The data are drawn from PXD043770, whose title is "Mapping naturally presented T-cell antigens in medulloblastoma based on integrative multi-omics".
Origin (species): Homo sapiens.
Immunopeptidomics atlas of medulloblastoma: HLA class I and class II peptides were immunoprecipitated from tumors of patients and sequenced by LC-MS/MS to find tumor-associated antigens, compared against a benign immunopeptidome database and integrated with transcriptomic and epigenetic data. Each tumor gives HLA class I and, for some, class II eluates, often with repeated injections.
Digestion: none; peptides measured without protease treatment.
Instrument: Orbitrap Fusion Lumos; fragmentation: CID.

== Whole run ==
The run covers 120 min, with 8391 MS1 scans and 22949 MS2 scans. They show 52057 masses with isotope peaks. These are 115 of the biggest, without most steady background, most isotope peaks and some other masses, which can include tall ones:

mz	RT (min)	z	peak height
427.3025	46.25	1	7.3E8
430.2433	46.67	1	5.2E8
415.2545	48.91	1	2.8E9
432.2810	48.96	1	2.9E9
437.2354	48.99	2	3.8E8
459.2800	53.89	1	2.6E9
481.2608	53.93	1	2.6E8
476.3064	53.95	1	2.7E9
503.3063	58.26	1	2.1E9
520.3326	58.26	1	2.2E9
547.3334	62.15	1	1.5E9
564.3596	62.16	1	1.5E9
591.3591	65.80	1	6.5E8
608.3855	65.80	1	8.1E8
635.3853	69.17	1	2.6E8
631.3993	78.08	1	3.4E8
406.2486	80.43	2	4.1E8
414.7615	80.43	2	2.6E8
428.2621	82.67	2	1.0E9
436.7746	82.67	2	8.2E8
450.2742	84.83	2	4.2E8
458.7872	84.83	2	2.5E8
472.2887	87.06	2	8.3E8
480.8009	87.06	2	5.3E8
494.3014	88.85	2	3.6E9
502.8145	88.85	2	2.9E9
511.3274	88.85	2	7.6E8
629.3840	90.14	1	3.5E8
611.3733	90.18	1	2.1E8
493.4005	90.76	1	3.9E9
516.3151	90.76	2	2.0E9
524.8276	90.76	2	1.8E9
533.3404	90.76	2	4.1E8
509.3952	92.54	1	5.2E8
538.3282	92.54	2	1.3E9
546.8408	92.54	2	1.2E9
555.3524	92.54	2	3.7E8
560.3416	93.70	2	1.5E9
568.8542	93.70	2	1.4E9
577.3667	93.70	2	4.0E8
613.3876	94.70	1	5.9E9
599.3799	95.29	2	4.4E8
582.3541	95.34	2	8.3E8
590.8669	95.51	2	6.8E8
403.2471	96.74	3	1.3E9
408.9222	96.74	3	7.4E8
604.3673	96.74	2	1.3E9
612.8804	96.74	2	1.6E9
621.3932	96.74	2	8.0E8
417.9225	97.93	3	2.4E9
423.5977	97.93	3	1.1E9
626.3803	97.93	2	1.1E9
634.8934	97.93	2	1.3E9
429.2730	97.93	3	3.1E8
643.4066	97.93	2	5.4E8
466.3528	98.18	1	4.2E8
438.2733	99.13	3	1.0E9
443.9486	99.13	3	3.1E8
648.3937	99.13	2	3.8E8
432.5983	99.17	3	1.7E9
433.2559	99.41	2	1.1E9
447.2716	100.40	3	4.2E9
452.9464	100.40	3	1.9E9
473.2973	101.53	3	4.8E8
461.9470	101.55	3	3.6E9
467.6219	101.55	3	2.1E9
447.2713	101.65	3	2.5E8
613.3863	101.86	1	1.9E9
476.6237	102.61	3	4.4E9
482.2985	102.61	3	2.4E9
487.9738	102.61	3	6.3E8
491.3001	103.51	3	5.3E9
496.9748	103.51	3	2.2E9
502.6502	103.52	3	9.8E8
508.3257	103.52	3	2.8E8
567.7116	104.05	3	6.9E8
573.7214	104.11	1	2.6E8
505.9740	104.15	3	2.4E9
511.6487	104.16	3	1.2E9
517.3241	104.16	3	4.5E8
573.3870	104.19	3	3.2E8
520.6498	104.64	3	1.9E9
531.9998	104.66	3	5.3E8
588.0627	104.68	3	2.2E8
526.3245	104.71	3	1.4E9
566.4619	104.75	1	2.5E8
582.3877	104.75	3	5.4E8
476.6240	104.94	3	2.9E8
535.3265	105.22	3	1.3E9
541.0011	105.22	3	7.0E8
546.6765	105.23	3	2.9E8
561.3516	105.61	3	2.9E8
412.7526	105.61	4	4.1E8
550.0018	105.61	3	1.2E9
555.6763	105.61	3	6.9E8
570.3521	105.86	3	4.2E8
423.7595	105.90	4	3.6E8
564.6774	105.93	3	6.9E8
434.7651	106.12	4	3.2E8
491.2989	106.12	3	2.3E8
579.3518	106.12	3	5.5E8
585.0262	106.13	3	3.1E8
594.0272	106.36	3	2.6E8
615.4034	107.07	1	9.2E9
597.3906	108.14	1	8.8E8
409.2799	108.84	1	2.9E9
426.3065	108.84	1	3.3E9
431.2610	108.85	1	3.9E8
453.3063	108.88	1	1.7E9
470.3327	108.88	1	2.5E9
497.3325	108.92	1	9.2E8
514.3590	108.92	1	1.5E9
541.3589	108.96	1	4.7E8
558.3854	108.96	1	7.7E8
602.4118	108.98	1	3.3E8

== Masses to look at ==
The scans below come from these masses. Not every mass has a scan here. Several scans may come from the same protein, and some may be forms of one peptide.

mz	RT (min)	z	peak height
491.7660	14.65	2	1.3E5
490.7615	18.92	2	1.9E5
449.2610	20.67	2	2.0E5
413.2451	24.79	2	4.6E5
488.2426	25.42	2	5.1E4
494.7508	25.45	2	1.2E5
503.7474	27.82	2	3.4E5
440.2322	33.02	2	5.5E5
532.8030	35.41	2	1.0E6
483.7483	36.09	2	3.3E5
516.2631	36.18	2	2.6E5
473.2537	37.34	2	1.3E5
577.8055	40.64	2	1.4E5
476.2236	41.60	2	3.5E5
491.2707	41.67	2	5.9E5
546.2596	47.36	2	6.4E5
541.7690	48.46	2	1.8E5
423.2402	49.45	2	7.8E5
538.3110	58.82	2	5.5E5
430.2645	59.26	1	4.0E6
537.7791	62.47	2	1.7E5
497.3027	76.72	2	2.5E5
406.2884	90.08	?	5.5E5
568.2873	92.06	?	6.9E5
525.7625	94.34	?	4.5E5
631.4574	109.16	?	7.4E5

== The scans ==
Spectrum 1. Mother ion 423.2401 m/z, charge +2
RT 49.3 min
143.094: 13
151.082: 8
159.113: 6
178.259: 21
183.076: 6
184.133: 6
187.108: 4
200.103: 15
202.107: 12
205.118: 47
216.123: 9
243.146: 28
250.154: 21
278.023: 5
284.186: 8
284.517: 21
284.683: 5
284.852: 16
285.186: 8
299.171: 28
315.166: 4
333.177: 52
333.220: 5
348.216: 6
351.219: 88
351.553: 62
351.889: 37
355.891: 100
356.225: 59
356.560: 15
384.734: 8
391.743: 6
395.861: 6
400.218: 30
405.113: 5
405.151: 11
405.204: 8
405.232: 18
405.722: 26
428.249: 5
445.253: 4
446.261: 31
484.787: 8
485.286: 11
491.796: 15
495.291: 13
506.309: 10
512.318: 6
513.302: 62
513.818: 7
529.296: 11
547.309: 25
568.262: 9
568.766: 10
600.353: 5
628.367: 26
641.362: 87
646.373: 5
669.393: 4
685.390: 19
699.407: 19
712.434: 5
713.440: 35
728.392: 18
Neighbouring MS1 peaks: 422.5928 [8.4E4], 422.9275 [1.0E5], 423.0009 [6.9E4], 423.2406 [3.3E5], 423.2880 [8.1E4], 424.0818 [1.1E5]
Identified fragments: 205.118 y2 +SV, 333.177 y3 +Q, 446.261 y4 +L, 547.309 y5 +T, 646.373 y6 +V, 200.103 b2 +AQ, 299.171 b3 +V, 400.218 b4 +T, 513.302 b5 +L, 641.362 b6 +Q, 728.392 b7 +S, 187.108 y2-18, 315.166 y3-18, 428.249 y4-18, 529.296 y5-18, 628.367 y6-18, 183.076 b2-17, 495.291 b5-18
Sequence: AQVTLQSV - firm
Source protein: Plectin (PLEC, Q15149)

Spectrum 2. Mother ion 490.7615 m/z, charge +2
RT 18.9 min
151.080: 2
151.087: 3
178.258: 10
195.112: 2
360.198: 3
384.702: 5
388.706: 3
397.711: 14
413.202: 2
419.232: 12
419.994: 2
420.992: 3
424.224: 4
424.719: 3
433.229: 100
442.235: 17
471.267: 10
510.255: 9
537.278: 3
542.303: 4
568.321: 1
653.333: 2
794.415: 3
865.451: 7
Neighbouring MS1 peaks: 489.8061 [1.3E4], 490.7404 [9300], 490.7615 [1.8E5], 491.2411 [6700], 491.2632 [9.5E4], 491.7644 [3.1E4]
Identified fragments: 413.202 y4, 510.255 y5 +P, 471.267 b4, 568.321 b5 +P, 384.702 b7^2 +AE, 865.451 b8 +P, 433.229 b8^2, 195.112 y2-18, 424.224 b8-18^2, 424.719 b8-17^2
Sequence: ERGKPAEPP - fair

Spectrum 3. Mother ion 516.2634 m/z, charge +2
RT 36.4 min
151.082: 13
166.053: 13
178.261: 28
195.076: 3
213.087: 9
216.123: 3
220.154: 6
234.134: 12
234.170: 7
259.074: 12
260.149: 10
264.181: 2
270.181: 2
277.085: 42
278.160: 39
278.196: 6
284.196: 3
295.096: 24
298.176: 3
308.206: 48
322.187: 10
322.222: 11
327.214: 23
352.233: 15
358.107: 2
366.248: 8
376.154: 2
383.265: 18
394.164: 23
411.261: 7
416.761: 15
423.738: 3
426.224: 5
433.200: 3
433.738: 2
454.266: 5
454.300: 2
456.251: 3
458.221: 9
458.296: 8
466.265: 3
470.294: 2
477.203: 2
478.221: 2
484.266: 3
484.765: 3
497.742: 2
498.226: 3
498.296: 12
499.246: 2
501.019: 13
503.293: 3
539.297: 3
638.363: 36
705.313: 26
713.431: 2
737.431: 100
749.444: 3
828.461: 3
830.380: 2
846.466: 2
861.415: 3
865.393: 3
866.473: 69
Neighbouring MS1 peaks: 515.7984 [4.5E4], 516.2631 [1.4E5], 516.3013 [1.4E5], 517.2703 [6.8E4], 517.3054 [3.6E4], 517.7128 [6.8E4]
Identified fragments: 166.053 y1 +M(ox), 295.096 y2 +E, 394.164 y3 +V, 705.313 y6 +PDV, 861.415 y7 +R, 327.214 b3 +VAR, 539.297 b5 +PD, 638.363 b6 +V, 737.431 b7 +V, 866.473 b8 +E, 433.738 b8^2, 277.085 y2-18, 376.154 y3-18, 484.266 parent-64^2, 213.087 int(PD), 484.765 parent-64^2 13C
Sequence: VARPDVVEM(ox) - firm
Source protein: Splicing factor 3B subunit 2 (SF3B2, Q13435)

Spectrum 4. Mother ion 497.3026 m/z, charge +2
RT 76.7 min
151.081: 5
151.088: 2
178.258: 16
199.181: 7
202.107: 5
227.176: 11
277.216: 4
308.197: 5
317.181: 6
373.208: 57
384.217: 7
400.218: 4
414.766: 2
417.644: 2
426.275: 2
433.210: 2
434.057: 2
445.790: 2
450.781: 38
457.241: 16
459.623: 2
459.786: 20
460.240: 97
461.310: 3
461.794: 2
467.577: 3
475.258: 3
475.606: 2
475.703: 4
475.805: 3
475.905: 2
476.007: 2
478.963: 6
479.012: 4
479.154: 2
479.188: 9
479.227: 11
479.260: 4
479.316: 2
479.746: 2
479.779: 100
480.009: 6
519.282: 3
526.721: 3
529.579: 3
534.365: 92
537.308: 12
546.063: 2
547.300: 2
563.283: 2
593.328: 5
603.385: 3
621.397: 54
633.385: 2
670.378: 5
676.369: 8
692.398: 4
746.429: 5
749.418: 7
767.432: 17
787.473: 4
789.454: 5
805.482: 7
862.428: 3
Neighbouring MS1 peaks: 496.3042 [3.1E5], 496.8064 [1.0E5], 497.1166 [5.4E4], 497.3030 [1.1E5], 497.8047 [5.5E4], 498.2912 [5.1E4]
Identified fragments: 373.208 y4, 460.240 y5 +S, 670.378 y7 +PL, 767.432 y8 +P, 227.176 b2 +LL, 534.365 b5 +PPL, 621.397 b6 +S, 805.482 b8 +PS, 749.418 y8-18, 603.385 b6-18, 787.473 b8-18, 199.181 a2, 308.197 int(LPP)
Sequence: LLPPLSPSLG - firm
Source protein: Insulin-like growth factor-binding protein-like 1 (IGFBPL1, Q8WX77)
Further peaks fit a co-eluting peptide: SLAQYLINA [z=2] - 317.181 y3, 400.218 b4, 563.283 b5, 593.328 y5, 676.369 b6, 789.454 b7

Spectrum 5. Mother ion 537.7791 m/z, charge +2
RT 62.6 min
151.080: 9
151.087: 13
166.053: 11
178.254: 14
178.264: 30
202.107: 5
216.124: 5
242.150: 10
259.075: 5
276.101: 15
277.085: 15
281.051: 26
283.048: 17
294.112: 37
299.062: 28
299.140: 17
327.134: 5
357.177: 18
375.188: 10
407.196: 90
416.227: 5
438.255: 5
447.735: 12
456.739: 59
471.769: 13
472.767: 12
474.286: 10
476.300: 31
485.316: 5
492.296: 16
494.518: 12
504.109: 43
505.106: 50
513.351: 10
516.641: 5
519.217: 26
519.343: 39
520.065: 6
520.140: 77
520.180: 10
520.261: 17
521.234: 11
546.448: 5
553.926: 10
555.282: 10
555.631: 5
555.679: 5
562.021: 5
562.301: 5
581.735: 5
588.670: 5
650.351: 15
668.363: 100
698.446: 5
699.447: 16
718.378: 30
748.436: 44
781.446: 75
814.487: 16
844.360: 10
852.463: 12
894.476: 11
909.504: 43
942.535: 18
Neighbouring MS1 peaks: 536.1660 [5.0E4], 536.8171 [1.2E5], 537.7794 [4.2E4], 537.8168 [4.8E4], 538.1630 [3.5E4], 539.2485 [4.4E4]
Identified fragments: 166.053 y1 +M(ox), 294.112 y2 +Q, 407.196 y3 +L, 718.378 y6 +PTL, 242.150 b2 +QL, 357.177 b3 +D, 555.282 b5 +PT, 668.363 b6 +L, 781.446 b7 +L, 909.504 b8 +Q, 276.101 y2-18, 277.085 y2-17, 650.351 b6-18
Sequence: QLDPTLLQM(ox) - firm
Source protein: Transcriptional repressor CTCF (CTCF, P49711)

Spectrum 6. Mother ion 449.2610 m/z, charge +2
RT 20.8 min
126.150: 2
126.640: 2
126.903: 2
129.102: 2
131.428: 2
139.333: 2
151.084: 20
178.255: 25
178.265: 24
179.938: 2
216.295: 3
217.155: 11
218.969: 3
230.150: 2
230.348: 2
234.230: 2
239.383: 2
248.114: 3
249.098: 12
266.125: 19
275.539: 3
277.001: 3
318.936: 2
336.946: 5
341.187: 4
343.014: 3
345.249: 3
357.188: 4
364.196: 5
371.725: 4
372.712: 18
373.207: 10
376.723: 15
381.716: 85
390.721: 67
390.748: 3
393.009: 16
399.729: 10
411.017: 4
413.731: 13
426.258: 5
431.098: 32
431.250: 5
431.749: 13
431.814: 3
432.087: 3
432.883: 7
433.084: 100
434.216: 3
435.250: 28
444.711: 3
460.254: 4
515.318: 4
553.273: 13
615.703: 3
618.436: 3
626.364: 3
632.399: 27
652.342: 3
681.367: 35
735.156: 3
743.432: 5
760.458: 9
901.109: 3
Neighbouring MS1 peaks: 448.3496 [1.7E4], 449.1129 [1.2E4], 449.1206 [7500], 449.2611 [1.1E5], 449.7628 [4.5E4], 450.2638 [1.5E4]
Identified fragments: 217.155 y2 +VV, 345.249 y3 +K, 632.399 y6 +SVT, 760.458 y7 +Q, 266.125 b2 +HQ, 553.273 b5 +SVT, 681.367 b6 +K, 341.187 b6^2, 390.721 b7^2 +V, 743.432 y7-17, 371.725 y7-18^2, 248.114 b2-18, 249.098 b2-17, 434.216 b4-18, 381.716 b7-18^2, 230.150 int(TK)
Sequence: HQSVTKVV - firm
Source protein: Conserved oligomeric Golgi complex subunit 5 (COG5, Q9UP83)

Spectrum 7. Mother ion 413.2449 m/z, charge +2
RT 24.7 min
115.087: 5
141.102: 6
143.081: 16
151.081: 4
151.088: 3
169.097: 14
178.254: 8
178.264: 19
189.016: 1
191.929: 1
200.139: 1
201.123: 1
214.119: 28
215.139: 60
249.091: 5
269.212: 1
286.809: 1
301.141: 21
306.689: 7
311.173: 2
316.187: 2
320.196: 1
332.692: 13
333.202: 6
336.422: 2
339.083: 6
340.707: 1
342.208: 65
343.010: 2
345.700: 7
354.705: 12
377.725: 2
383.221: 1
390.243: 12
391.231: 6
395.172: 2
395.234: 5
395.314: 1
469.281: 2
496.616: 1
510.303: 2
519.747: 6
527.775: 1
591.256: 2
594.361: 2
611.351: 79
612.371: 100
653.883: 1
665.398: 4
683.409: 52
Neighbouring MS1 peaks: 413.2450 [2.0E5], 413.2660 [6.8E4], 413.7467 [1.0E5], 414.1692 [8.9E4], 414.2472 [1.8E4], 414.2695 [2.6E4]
Identified fragments: 215.139 y2 +PV, 316.187 y3 +T, 612.371 y6 +PKA, 306.689 y6^2, 683.409 y7 +A, 342.208 y7^2, 377.725 y8^2 +A, 143.081 b2 +AA, 214.119 b3 +A, 311.173 b4 +P, 510.303 b6 +KA, 611.351 b7 +T, 354.705 b8^2 +P, 594.361 y6-18, 665.398 y7-18, 333.202 y7-18^2, 345.700 b8-18^2, 115.087 a2, 141.102 int(AP-28), 169.097 int(AP), 200.139 int(KA)
Sequence: AAAPKATPV - firm
Source protein: Microtubule-associated protein 1S (MAP1S, Q66K74)

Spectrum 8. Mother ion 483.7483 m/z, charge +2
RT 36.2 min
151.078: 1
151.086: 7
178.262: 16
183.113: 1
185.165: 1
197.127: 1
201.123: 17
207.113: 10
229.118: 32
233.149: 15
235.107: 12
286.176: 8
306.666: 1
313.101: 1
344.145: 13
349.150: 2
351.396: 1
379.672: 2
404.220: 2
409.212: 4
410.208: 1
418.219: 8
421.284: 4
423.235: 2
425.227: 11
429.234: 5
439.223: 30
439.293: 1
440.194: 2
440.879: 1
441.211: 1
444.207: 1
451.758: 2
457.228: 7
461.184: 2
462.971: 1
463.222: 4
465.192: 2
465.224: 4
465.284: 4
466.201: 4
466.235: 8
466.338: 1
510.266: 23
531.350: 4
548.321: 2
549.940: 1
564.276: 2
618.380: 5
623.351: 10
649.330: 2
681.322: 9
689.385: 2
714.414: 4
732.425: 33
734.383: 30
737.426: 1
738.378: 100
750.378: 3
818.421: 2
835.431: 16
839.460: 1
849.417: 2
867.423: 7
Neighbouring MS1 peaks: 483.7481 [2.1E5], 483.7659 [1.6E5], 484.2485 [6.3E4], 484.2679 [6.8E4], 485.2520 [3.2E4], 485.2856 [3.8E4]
Identified fragments: 286.176 y3 +PVA, 423.235 y4 +H, 510.266 y5 +S, 623.351 y6 +L, 738.378 y7 +D, 867.423 y8 +E, 229.118 b2 +VE, 344.145 b3 +D, 457.228 b4 +L, 681.322 b6 +SH, 439.223 b8^2 +PV, 849.417 y8-18, 201.123 a2, 429.234 a4, 197.127 int(PV)
Sequence: VEDLSHPVA - firm
Source protein: Cryptochrome-2 (CRY2, Q49AN0)
Further peaks fit a co-eluting peptide: YANSKAVTL [z=2] - 233.149 y2, 235.107 b2, 349.150 b3, 531.350 y5, 564.276 b5, 618.380 y6, 732.425 y7, 734.383 b7, 835.431 b8

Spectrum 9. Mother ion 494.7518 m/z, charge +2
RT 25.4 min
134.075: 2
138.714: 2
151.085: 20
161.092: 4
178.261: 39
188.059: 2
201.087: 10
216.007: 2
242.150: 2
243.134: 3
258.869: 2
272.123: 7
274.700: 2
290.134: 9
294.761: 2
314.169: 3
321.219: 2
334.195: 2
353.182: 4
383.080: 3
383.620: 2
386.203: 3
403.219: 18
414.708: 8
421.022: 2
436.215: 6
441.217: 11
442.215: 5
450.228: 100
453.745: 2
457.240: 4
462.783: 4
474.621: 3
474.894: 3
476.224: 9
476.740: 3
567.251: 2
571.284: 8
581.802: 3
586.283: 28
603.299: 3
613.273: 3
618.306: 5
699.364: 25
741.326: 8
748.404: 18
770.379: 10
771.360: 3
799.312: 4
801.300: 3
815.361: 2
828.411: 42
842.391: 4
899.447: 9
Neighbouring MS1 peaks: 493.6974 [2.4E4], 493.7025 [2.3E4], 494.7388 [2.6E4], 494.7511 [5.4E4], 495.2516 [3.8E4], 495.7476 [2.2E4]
Identified fragments: 161.092 y2 +AA, 290.134 y3 +E, 403.219 y4 +L, 603.299 y6 +AE, 386.203 b3 +KEQ, 457.240 b4 +A, 586.283 b5 +E, 699.364 b6 +L, 828.411 b7 +E, 414.708 b7^2, 899.447 b8 +A, 450.228 b8^2, 272.123 y3-18, 842.391 y8-18, 441.217 b8-18^2, 201.087 int(AE), 243.134 int(EL), 314.169 int(AEL)
Sequence: KEQAELEAA - firm
Source protein: Plectin (PLEC, Q15149)

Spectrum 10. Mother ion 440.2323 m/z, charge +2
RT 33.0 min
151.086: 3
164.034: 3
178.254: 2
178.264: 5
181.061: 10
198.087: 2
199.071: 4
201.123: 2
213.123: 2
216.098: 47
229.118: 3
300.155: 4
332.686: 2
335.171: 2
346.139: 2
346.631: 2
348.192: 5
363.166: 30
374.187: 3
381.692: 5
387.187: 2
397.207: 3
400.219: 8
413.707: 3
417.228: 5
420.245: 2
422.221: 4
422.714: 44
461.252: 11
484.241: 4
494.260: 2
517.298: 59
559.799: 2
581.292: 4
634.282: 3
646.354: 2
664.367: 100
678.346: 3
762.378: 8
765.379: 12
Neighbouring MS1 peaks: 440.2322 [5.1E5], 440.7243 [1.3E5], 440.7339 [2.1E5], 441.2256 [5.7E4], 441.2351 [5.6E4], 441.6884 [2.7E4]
Identified fragments: 420.245 y4, 517.298 y5 +P, 664.367 y6 +F, 332.686 y6^2, 216.098 b2 +SQ, 363.166 b3 +F, 634.282 b6 +PSS, 762.378 b7 +K, 381.692 b7^2, 646.354 y6-18, 198.087 b2-18, 199.071 b2-17, 346.139 b3-17, 335.171 a3, 400.219 int(PSSK)
Sequence: SQFPSSKV - firm
Source protein: Transforming growth factor beta-1-induced transcript 1 protein (TGFB1I1, O43294)
Further peaks fit a co-eluting peptide: VEAPPPSSP [z=2] - 229.118 b2, 300.155 b3, 387.187 y4, 397.207 b4, 484.241 y5, 494.260 b5, 581.292 y6, 678.346 b7, 765.379 b8

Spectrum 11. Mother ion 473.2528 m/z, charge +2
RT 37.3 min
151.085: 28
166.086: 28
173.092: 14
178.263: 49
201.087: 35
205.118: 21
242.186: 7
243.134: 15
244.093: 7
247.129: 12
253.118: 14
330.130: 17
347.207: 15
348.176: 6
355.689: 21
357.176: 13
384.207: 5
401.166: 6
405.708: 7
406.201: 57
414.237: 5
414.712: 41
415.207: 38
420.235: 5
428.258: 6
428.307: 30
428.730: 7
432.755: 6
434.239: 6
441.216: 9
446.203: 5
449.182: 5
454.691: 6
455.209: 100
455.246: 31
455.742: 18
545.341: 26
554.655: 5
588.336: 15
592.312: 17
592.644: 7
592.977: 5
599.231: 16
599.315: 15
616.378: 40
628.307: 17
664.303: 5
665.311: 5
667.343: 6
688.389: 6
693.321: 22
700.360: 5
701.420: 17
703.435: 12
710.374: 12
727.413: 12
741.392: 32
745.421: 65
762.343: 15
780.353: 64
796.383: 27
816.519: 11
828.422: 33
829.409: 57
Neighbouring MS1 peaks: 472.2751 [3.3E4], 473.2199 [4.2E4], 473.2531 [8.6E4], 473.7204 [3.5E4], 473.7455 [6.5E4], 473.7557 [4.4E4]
Identified fragments: 205.118 y2 +SV, 545.341 y5 +ARL, 616.378 y6 +A, 745.421 y7 +E, 201.087 b2 +AE, 330.130 b3 +E, 401.166 b4 +A, 628.307 b6 +AR, 741.392 b7 +L, 828.422 b8 +S, 414.712 b8^2, 727.413 y7-18, 428.730 y8-18^2, 405.708 b8-18^2, 406.201 b8-17^2, 173.092 a2, 428.258 int(ARLS)
Sequence: AEEAARLSV - firm
Source protein: Plectin (PLEC, Q15149)

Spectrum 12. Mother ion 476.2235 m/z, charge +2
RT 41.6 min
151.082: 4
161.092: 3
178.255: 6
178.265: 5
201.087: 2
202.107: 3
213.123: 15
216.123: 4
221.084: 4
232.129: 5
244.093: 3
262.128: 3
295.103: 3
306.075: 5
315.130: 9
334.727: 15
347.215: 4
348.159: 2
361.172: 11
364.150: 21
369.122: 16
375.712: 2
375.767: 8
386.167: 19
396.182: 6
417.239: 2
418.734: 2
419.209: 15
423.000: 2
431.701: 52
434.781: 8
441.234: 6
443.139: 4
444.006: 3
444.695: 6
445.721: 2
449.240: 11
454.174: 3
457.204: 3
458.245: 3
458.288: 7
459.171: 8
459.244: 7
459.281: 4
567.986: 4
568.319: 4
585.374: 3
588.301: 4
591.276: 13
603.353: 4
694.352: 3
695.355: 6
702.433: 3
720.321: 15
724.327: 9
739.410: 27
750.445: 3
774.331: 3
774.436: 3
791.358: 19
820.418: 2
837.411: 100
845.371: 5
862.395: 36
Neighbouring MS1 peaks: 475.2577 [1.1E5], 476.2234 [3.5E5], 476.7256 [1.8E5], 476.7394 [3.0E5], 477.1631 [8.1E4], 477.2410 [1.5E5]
Identified fragments: 161.092 y2 +AA, 232.129 y3 +A, 361.172 y4 +E, 588.301 y6 +IN, 201.087 b2 +AE, 364.150 b3 +Y, 591.276 b5 +IN, 720.321 b6 +E, 791.358 b7 +A, 862.395 b8 +A, 457.204 y5-18, 774.331 b7-17, 845.371 b8-17, 315.130 int(NEA), 386.167 int(NEAA)
Sequence: AEYINEAAA - good
Source protein: Transmembrane protein 18 (TMEM18, Q96B42)

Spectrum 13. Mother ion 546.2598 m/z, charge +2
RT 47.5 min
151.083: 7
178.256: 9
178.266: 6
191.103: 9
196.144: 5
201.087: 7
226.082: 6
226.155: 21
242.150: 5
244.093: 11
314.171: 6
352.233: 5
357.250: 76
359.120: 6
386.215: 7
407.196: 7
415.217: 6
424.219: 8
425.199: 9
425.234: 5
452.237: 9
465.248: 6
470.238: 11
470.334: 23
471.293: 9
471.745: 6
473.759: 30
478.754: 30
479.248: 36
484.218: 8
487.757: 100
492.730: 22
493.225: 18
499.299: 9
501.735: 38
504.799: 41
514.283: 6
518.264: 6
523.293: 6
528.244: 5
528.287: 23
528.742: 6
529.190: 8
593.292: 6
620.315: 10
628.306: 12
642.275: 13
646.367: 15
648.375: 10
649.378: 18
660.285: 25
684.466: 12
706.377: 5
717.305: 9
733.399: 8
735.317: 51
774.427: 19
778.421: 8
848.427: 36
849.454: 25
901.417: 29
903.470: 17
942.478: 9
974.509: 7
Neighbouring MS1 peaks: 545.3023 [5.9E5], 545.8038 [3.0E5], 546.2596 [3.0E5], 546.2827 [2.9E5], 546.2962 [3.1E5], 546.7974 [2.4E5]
Identified fragments: 191.103 y2 +TA, 620.315 y5 +RSW, 733.399 y6 +L, 848.427 y7 +D, 244.093 b2 +NE, 359.120 b3 +D, 628.306 b5 +LR, 901.417 b7 +SW, 501.735 b8^2 +T, 226.082 b2-18, 492.730 b8-18^2, 493.225 b8-17^2
Sequence: NEDLRSWTA - firm
Source protein: HLA class I histocompatibility antigen, B alpha chain (HLA-B, P01889) (or a close relative)

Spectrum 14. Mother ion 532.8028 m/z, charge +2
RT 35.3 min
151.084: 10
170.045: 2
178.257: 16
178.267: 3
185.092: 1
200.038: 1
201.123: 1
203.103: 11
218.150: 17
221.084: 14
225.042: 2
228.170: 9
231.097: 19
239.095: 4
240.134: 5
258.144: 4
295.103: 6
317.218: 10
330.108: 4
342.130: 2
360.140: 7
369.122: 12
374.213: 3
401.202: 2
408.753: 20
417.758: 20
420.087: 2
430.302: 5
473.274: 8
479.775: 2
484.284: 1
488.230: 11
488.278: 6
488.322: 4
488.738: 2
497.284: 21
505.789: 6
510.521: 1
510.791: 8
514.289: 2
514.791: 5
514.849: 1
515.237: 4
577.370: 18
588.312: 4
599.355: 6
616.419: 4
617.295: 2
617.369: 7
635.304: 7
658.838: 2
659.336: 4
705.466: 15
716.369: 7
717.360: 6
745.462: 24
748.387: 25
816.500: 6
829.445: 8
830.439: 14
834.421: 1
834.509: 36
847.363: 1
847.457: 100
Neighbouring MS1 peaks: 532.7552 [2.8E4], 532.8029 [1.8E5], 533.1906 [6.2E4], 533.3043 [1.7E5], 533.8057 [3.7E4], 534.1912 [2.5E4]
Identified fragments: 218.150 y2 +KA, 317.218 y3 +V, 430.302 y4 +I, 577.370 y5 +F, 705.466 y6 +K, 834.509 y7 +E, 417.758 y7^2, 231.097 b2 +TE, 360.140 b3 +E, 488.230 b4 +K, 635.304 b5 +F, 748.387 b6 +I, 847.457 b7 +V, 488.278 b8^2 +K, 201.123 y2-17, 816.500 y7-18, 408.753 y7-18^2, 473.274 y8-18^2, 342.130 b3-18, 617.295 b5-18, 829.445 b7-18, 203.103 a2, 228.170 int(VK), 240.134 int(EK-18), 258.144 int(EK), 488.322 int(KFIV)
Sequence: TEEKFIVKA - firm
Source protein: 26S proteasome regulatory subunit 10B (PSMC6, P62333)

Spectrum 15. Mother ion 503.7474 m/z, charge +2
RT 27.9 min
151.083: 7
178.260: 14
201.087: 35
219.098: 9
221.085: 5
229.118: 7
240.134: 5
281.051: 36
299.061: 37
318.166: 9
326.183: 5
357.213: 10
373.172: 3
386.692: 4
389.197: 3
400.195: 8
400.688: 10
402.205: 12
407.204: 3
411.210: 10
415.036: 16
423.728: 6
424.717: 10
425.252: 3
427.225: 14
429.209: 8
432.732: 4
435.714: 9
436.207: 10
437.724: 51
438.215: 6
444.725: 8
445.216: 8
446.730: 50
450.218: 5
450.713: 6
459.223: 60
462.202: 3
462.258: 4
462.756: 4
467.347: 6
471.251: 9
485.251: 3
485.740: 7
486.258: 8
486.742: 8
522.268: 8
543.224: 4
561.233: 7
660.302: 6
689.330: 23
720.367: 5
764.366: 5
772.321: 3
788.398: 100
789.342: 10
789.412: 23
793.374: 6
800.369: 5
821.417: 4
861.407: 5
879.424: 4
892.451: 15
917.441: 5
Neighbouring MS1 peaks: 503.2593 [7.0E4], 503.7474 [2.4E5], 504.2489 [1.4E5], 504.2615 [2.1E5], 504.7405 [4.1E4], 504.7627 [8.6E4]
Identified fragments: 219.098 y2 +EA, 318.166 y3 +V, 462.202 b4, 689.330 b6 +NI, 788.398 b7 +V, 917.441 b8 +E, 459.223 b8^2, 201.087 y2-18, 240.134 b2-18, 450.218 b8-18^2, 450.713 b8-17^2
Sequence: KEGM(ox)NIVEA - fair
Source protein: Peptidyl-prolyl cis-trans isomerase A (PPIA, P62937), if the peptide is right

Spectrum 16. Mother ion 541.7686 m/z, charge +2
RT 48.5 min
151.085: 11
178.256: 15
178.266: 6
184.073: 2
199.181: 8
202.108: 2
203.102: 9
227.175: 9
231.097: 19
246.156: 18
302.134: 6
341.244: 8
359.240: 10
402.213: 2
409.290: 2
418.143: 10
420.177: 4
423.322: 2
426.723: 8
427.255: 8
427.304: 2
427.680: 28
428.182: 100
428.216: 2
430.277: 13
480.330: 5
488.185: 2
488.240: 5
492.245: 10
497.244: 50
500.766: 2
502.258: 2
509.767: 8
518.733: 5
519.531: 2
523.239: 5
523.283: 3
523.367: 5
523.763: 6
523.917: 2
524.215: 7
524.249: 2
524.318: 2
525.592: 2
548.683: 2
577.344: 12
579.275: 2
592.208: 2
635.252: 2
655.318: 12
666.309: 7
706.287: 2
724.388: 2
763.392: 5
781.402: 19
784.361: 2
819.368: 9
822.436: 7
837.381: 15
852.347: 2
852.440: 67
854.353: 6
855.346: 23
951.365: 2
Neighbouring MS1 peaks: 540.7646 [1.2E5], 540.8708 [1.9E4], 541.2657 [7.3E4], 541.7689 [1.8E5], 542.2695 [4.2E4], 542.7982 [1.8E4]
Identified fragments: 246.156 y2 +RA, 359.240 y3 +I, 430.277 y4 +A, 577.344 y5 +F, 724.388 y6 +M(ox), 781.402 y7 +G, 852.440 y8 +A, 426.723 y8^2, 231.097 b2 +TE, 302.134 b3 +A, 837.381 b8, 497.244 b9^2 +R, 488.185 b5-18, 635.252 b6-18, 706.287 b7-18, 819.368 b8-18, 488.240 b9-18^2, 203.102 a2, 509.767 parent-64^2
Sequence: TEAGM(ox)FAIRA - firm
Source protein: 26S proteasome regulatory subunit 10B (PSMC6, P62333) (or a close relative)

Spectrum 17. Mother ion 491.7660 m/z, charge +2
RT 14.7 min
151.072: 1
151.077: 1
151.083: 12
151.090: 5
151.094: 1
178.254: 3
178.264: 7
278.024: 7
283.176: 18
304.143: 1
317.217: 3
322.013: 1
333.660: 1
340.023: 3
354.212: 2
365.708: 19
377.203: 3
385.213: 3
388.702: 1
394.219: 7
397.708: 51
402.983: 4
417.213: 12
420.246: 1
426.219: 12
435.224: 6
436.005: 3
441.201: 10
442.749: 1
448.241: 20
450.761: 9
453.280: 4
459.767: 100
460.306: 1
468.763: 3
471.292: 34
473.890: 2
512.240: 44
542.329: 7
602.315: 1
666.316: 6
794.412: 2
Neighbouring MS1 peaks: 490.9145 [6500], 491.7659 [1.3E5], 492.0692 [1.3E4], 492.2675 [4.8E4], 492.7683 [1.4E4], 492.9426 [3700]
Identified fragments: 317.217 y3 +KGL, 471.292 y5 +PG, 542.329 y6 +A, 304.143 b2 +RM(ox), 441.201 b3 +H, 512.240 b4 +A, 666.316 b6 +PG, 333.660 b6^2, 794.412 b7 +K, 397.708 b7^2, 426.219 b8^2 +G, 377.203 b3-64, 448.241 b4-64, 602.315 b6-64, 388.702 b7-18^2, 417.213 b8-18^2, 459.767 parent-64^2, 283.176 int(PGK), 354.212 int(APGK)
Sequence: RM(ox)HAPGKGL - firm
Source protein: Small ribosomal subunit protein uS15 (RPS13, P62277)

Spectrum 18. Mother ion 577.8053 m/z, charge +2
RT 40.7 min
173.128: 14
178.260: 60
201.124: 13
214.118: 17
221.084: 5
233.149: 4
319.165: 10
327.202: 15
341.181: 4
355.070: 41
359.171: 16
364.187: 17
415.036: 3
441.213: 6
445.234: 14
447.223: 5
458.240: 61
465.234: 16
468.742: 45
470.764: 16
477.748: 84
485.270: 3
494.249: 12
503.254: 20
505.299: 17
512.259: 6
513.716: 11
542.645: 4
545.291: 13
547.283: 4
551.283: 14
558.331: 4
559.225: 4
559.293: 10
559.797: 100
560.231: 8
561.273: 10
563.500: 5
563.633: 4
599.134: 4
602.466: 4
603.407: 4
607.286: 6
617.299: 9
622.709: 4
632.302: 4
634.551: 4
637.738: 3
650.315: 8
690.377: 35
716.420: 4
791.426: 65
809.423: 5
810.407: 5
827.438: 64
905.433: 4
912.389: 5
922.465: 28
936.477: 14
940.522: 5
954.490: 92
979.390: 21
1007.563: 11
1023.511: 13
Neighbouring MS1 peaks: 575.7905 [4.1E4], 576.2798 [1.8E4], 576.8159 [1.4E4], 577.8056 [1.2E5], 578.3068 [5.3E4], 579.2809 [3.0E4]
Identified fragments: 233.149 y2 +TI, 505.299 y5 +KGS, 690.377 y7 +NA, 791.426 y8 +T, 954.490 y9 +Y, 477.748 y9^2, 201.124 b2 +SL, 364.187 b3 +Y, 465.234 b4 +T, 650.315 b6 +NA, 922.465 b9 +KGS, 1023.511 b10 +T, 512.259 b10^2, 558.331 y6-18, 936.477 y9-18, 468.742 y9-18^2, 447.223 b4-18, 561.273 b5-18, 632.302 b6-18, 905.433 b9-17, 503.254 b10-18^2, 173.128 a2
Sequence: SLYTNAKGSTI - firm
Source protein: Protein max (MAX, P61244)

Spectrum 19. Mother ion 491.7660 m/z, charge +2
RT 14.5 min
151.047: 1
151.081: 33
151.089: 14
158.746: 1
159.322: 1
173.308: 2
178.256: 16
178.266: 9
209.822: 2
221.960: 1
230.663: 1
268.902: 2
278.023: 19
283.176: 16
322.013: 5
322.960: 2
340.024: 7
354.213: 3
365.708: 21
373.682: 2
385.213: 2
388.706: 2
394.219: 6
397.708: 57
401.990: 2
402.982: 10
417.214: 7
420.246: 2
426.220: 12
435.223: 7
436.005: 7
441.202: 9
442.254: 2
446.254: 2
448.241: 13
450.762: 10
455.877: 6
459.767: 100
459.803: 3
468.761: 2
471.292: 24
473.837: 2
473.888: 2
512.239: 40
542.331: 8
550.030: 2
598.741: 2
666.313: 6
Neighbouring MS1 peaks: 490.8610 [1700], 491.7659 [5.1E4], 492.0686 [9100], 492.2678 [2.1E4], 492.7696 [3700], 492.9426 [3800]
Same precursor as scan 17 and at about the same time. Shared peaks include that scan's b3, b4, b6, b7^2, b8^2, y5 and y6.
Identified fragments: 471.292 y5, 542.331 y6 +A, 441.202 b3 +RM(ox)H, 512.239 b4 +A, 666.313 b6 +PG, 397.708 b7^2 +K, 426.220 b8^2 +G, 448.241 b4-64, 388.706 b7-18^2, 417.214 b8-18^2, 459.767 parent-64^2, 283.176 int(PGK), 354.213 int(APGK)
Sequence: RM(ox)HAPGKGL - firm
Source protein: Small ribosomal subunit protein uS15 (RPS13, P62277)

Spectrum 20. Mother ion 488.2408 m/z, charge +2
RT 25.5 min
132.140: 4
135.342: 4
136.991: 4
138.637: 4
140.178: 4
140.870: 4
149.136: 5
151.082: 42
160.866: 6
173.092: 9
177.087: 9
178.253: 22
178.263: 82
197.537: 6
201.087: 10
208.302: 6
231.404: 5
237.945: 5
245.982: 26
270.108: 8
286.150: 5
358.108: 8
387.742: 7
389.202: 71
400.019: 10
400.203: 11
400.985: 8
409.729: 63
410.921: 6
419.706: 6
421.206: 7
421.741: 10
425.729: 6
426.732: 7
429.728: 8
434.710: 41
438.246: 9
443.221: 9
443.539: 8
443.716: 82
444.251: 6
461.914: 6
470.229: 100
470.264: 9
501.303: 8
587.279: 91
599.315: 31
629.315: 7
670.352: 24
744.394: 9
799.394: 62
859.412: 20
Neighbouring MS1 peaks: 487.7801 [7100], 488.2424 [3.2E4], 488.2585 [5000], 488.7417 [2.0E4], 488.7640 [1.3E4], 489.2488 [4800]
Identified fragments: 177.087 y2 +SA, 286.150 b2 +RE, 599.315 b5 +ALE, 670.352 b6 +A, 799.394 b7 +E, 400.203 b7^2, 443.716 b8^2 +S, 434.710 b8-18^2
Sequence: REALEAESA - firm
Source protein: Plectin (PLEC, Q15149)

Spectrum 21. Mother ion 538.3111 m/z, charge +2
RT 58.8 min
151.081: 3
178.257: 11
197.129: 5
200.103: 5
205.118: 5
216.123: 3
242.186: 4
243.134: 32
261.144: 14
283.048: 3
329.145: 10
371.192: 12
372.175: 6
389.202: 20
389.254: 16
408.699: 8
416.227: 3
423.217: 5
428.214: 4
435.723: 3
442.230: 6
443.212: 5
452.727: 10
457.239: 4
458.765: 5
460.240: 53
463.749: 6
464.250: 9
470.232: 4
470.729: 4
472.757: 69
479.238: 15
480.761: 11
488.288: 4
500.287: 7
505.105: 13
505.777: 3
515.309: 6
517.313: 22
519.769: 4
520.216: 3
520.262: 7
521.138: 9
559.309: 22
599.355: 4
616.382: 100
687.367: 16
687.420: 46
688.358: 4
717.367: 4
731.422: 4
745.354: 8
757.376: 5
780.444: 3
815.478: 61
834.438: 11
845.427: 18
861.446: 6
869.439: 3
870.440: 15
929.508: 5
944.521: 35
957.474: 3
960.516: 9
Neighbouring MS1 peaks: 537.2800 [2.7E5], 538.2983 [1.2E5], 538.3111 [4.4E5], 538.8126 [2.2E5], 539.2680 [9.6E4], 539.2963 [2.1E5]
Identified fragments: 261.144 y2 +EL, 389.202 y3 +Q, 460.240 y4 +A, 559.309 y5 +V, 687.367 y6 +Q, 834.438 y7 +F, 242.186 b2 +KI, 389.254 b3 +F, 517.313 b4 +Q, 616.382 b5 +V, 687.420 b6 +A, 815.478 b7 +Q, 944.521 b8 +E, 243.134 y2-18, 371.192 y3-18, 372.175 y3-17, 442.230 y4-18, 443.212 y4-17, 929.508 y8-18, 500.287 b4-17, 599.355 b5-17, 464.250 b8-17^2, 200.103 int(AQ), 329.145 int(AQE), 428.214 int(VAQE), 488.288 int(IFQV)
Sequence: KIFQVAQEL - firm
Source protein: Translin-associated protein X (TSNAX, Q99598)

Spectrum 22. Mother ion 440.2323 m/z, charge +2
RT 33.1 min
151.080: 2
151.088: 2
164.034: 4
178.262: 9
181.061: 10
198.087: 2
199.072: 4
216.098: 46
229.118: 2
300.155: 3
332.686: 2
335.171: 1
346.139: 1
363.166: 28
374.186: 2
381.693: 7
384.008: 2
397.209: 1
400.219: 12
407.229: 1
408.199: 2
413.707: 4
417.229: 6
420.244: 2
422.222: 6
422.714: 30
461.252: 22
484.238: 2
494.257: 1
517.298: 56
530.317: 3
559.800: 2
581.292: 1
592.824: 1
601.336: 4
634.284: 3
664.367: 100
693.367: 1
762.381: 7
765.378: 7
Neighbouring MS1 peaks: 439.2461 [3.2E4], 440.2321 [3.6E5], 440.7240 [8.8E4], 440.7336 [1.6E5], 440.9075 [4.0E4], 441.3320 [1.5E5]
The same precursor as scan 10 and at about the same time. Shared peaks include scan 10's b3, b6, b7, b7^2, y4, y5, y6 and y6^2.
Identified fragments: 420.244 y4, 517.298 y5 +P, 664.367 y6 +F, 332.686 y6^2, 216.098 b2 +SQ, 363.166 b3 +F, 634.284 b6 +PSS, 762.381 b7 +K, 381.693 b7^2, 198.087 b2-18, 199.072 b2-17, 346.139 b3-17, 335.171 a3, 400.219 int(PSSK)
Sequence: SQFPSSKV - firm
Source protein: Transforming growth factor beta-1-induced transcript 1 protein (TGFB1I1, O43294)
Further peaks fit a co-eluting peptide: VEAPPPSSP [z=2] - 229.118 b2, 300.155 b3, 397.209 b4, 484.238 y5, 494.257 b5, 581.292 y6, 765.378 b8

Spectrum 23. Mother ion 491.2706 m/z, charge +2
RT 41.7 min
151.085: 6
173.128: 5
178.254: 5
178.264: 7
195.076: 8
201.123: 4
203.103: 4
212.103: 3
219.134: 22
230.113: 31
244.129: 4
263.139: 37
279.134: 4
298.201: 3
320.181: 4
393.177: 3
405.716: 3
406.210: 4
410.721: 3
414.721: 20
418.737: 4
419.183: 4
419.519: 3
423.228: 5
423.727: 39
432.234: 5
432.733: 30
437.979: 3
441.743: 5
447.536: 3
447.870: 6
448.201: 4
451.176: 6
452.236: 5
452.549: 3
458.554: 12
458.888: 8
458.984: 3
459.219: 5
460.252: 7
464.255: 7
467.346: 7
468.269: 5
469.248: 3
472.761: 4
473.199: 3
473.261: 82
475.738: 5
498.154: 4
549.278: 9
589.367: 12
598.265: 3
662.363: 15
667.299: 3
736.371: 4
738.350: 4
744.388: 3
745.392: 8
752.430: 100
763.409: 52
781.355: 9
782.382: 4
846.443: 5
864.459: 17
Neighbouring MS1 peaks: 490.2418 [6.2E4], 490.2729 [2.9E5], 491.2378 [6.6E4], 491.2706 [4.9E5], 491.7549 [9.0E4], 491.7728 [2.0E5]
Identified fragments: 219.134 y2 +TV, 320.181 y3 +T, 589.367 y5 +RI, 752.430 y6 +Y, 230.113 b2 +TQ, 393.177 b3 +Y, 549.278 b4 +R, 662.363 b5 +I, 763.409 b6 +T, 864.459 b7 +T, 432.733 b7^2, 201.123 y2-18, 432.234 y7-17^2, 212.103 b2-18, 846.443 b7-18, 423.727 b7-18^2, 203.103 int(TT)
Sequence: TQYRITTV - firm
Source protein: Receptor-type tyrosine-protein phosphatase S (PTPRS, Q13332)

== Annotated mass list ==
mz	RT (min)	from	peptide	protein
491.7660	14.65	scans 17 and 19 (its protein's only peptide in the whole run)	RM(ox)HAPGKGL	RPS13 (rests on one peptide)
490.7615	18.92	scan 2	ERGKPAEPP (uncertain)	-
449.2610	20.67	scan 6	HQSVTKVV	COG5
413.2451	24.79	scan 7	AAAPKATPV	MAP1S
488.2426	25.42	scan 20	REALEAESA	PLEC
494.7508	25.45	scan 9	KEQAELEAA	PLEC
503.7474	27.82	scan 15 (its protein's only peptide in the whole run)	KEGM(ox)NIVEA (uncertain)	PPIA, if the peptide is right (rests on one peptide)
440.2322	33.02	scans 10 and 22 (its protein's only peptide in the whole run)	SQFPSSKV	TGFB1I1 (rests on one peptide)
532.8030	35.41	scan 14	TEEKFIVKA	PSMC6
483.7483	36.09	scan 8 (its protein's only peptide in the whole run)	VEDLSHPVA	CRY2 (rests on one peptide)
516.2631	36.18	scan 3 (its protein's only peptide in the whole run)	VARPDVVEM(ox)	SF3B2 (rests on one peptide)
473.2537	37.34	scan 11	AEEAARLSV	PLEC
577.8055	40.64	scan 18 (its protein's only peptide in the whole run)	SLYTNAKGSTI	MAX (rests on one peptide)
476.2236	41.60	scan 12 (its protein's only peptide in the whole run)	AEYINEAAA	TMEM18 (rests on one peptide)
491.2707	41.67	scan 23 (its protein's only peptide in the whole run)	TQYRITTV	PTPRS (rests on one peptide)
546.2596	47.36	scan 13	NEDLRSWTA	HLA-B (or a close relative)
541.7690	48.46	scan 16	TEAGM(ox)FAIRA	PSMC6 (or a close relative)
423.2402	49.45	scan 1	AQVTLQSV	PLEC
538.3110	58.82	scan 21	KIFQVAQEL	TSNAX
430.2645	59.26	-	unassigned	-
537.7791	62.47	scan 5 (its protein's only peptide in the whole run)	QLDPTLLQM(ox)	CTCF (rests on one peptide)
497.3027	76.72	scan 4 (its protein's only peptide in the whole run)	LLPPLSPSLG	IGFBPL1 (rests on one peptide)
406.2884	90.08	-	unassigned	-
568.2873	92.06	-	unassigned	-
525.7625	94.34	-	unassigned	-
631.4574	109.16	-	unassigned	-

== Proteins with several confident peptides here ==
- Scans 1, 9, 11 and 20: 4 peptides of Plectin (PLEC, Q15149). These scans cover residues 641-648, 2099-2107, 2414-2422 and 3811-3819 of its 4684 residues.
- Scans 14 and 16: 2 peptides of 26S proteasome regulatory subunit 10B (PSMC6, P62333). These scans cover residues 65-73 and 348-357 of its 389 residues. 1 of the peptides could also come from a close relative.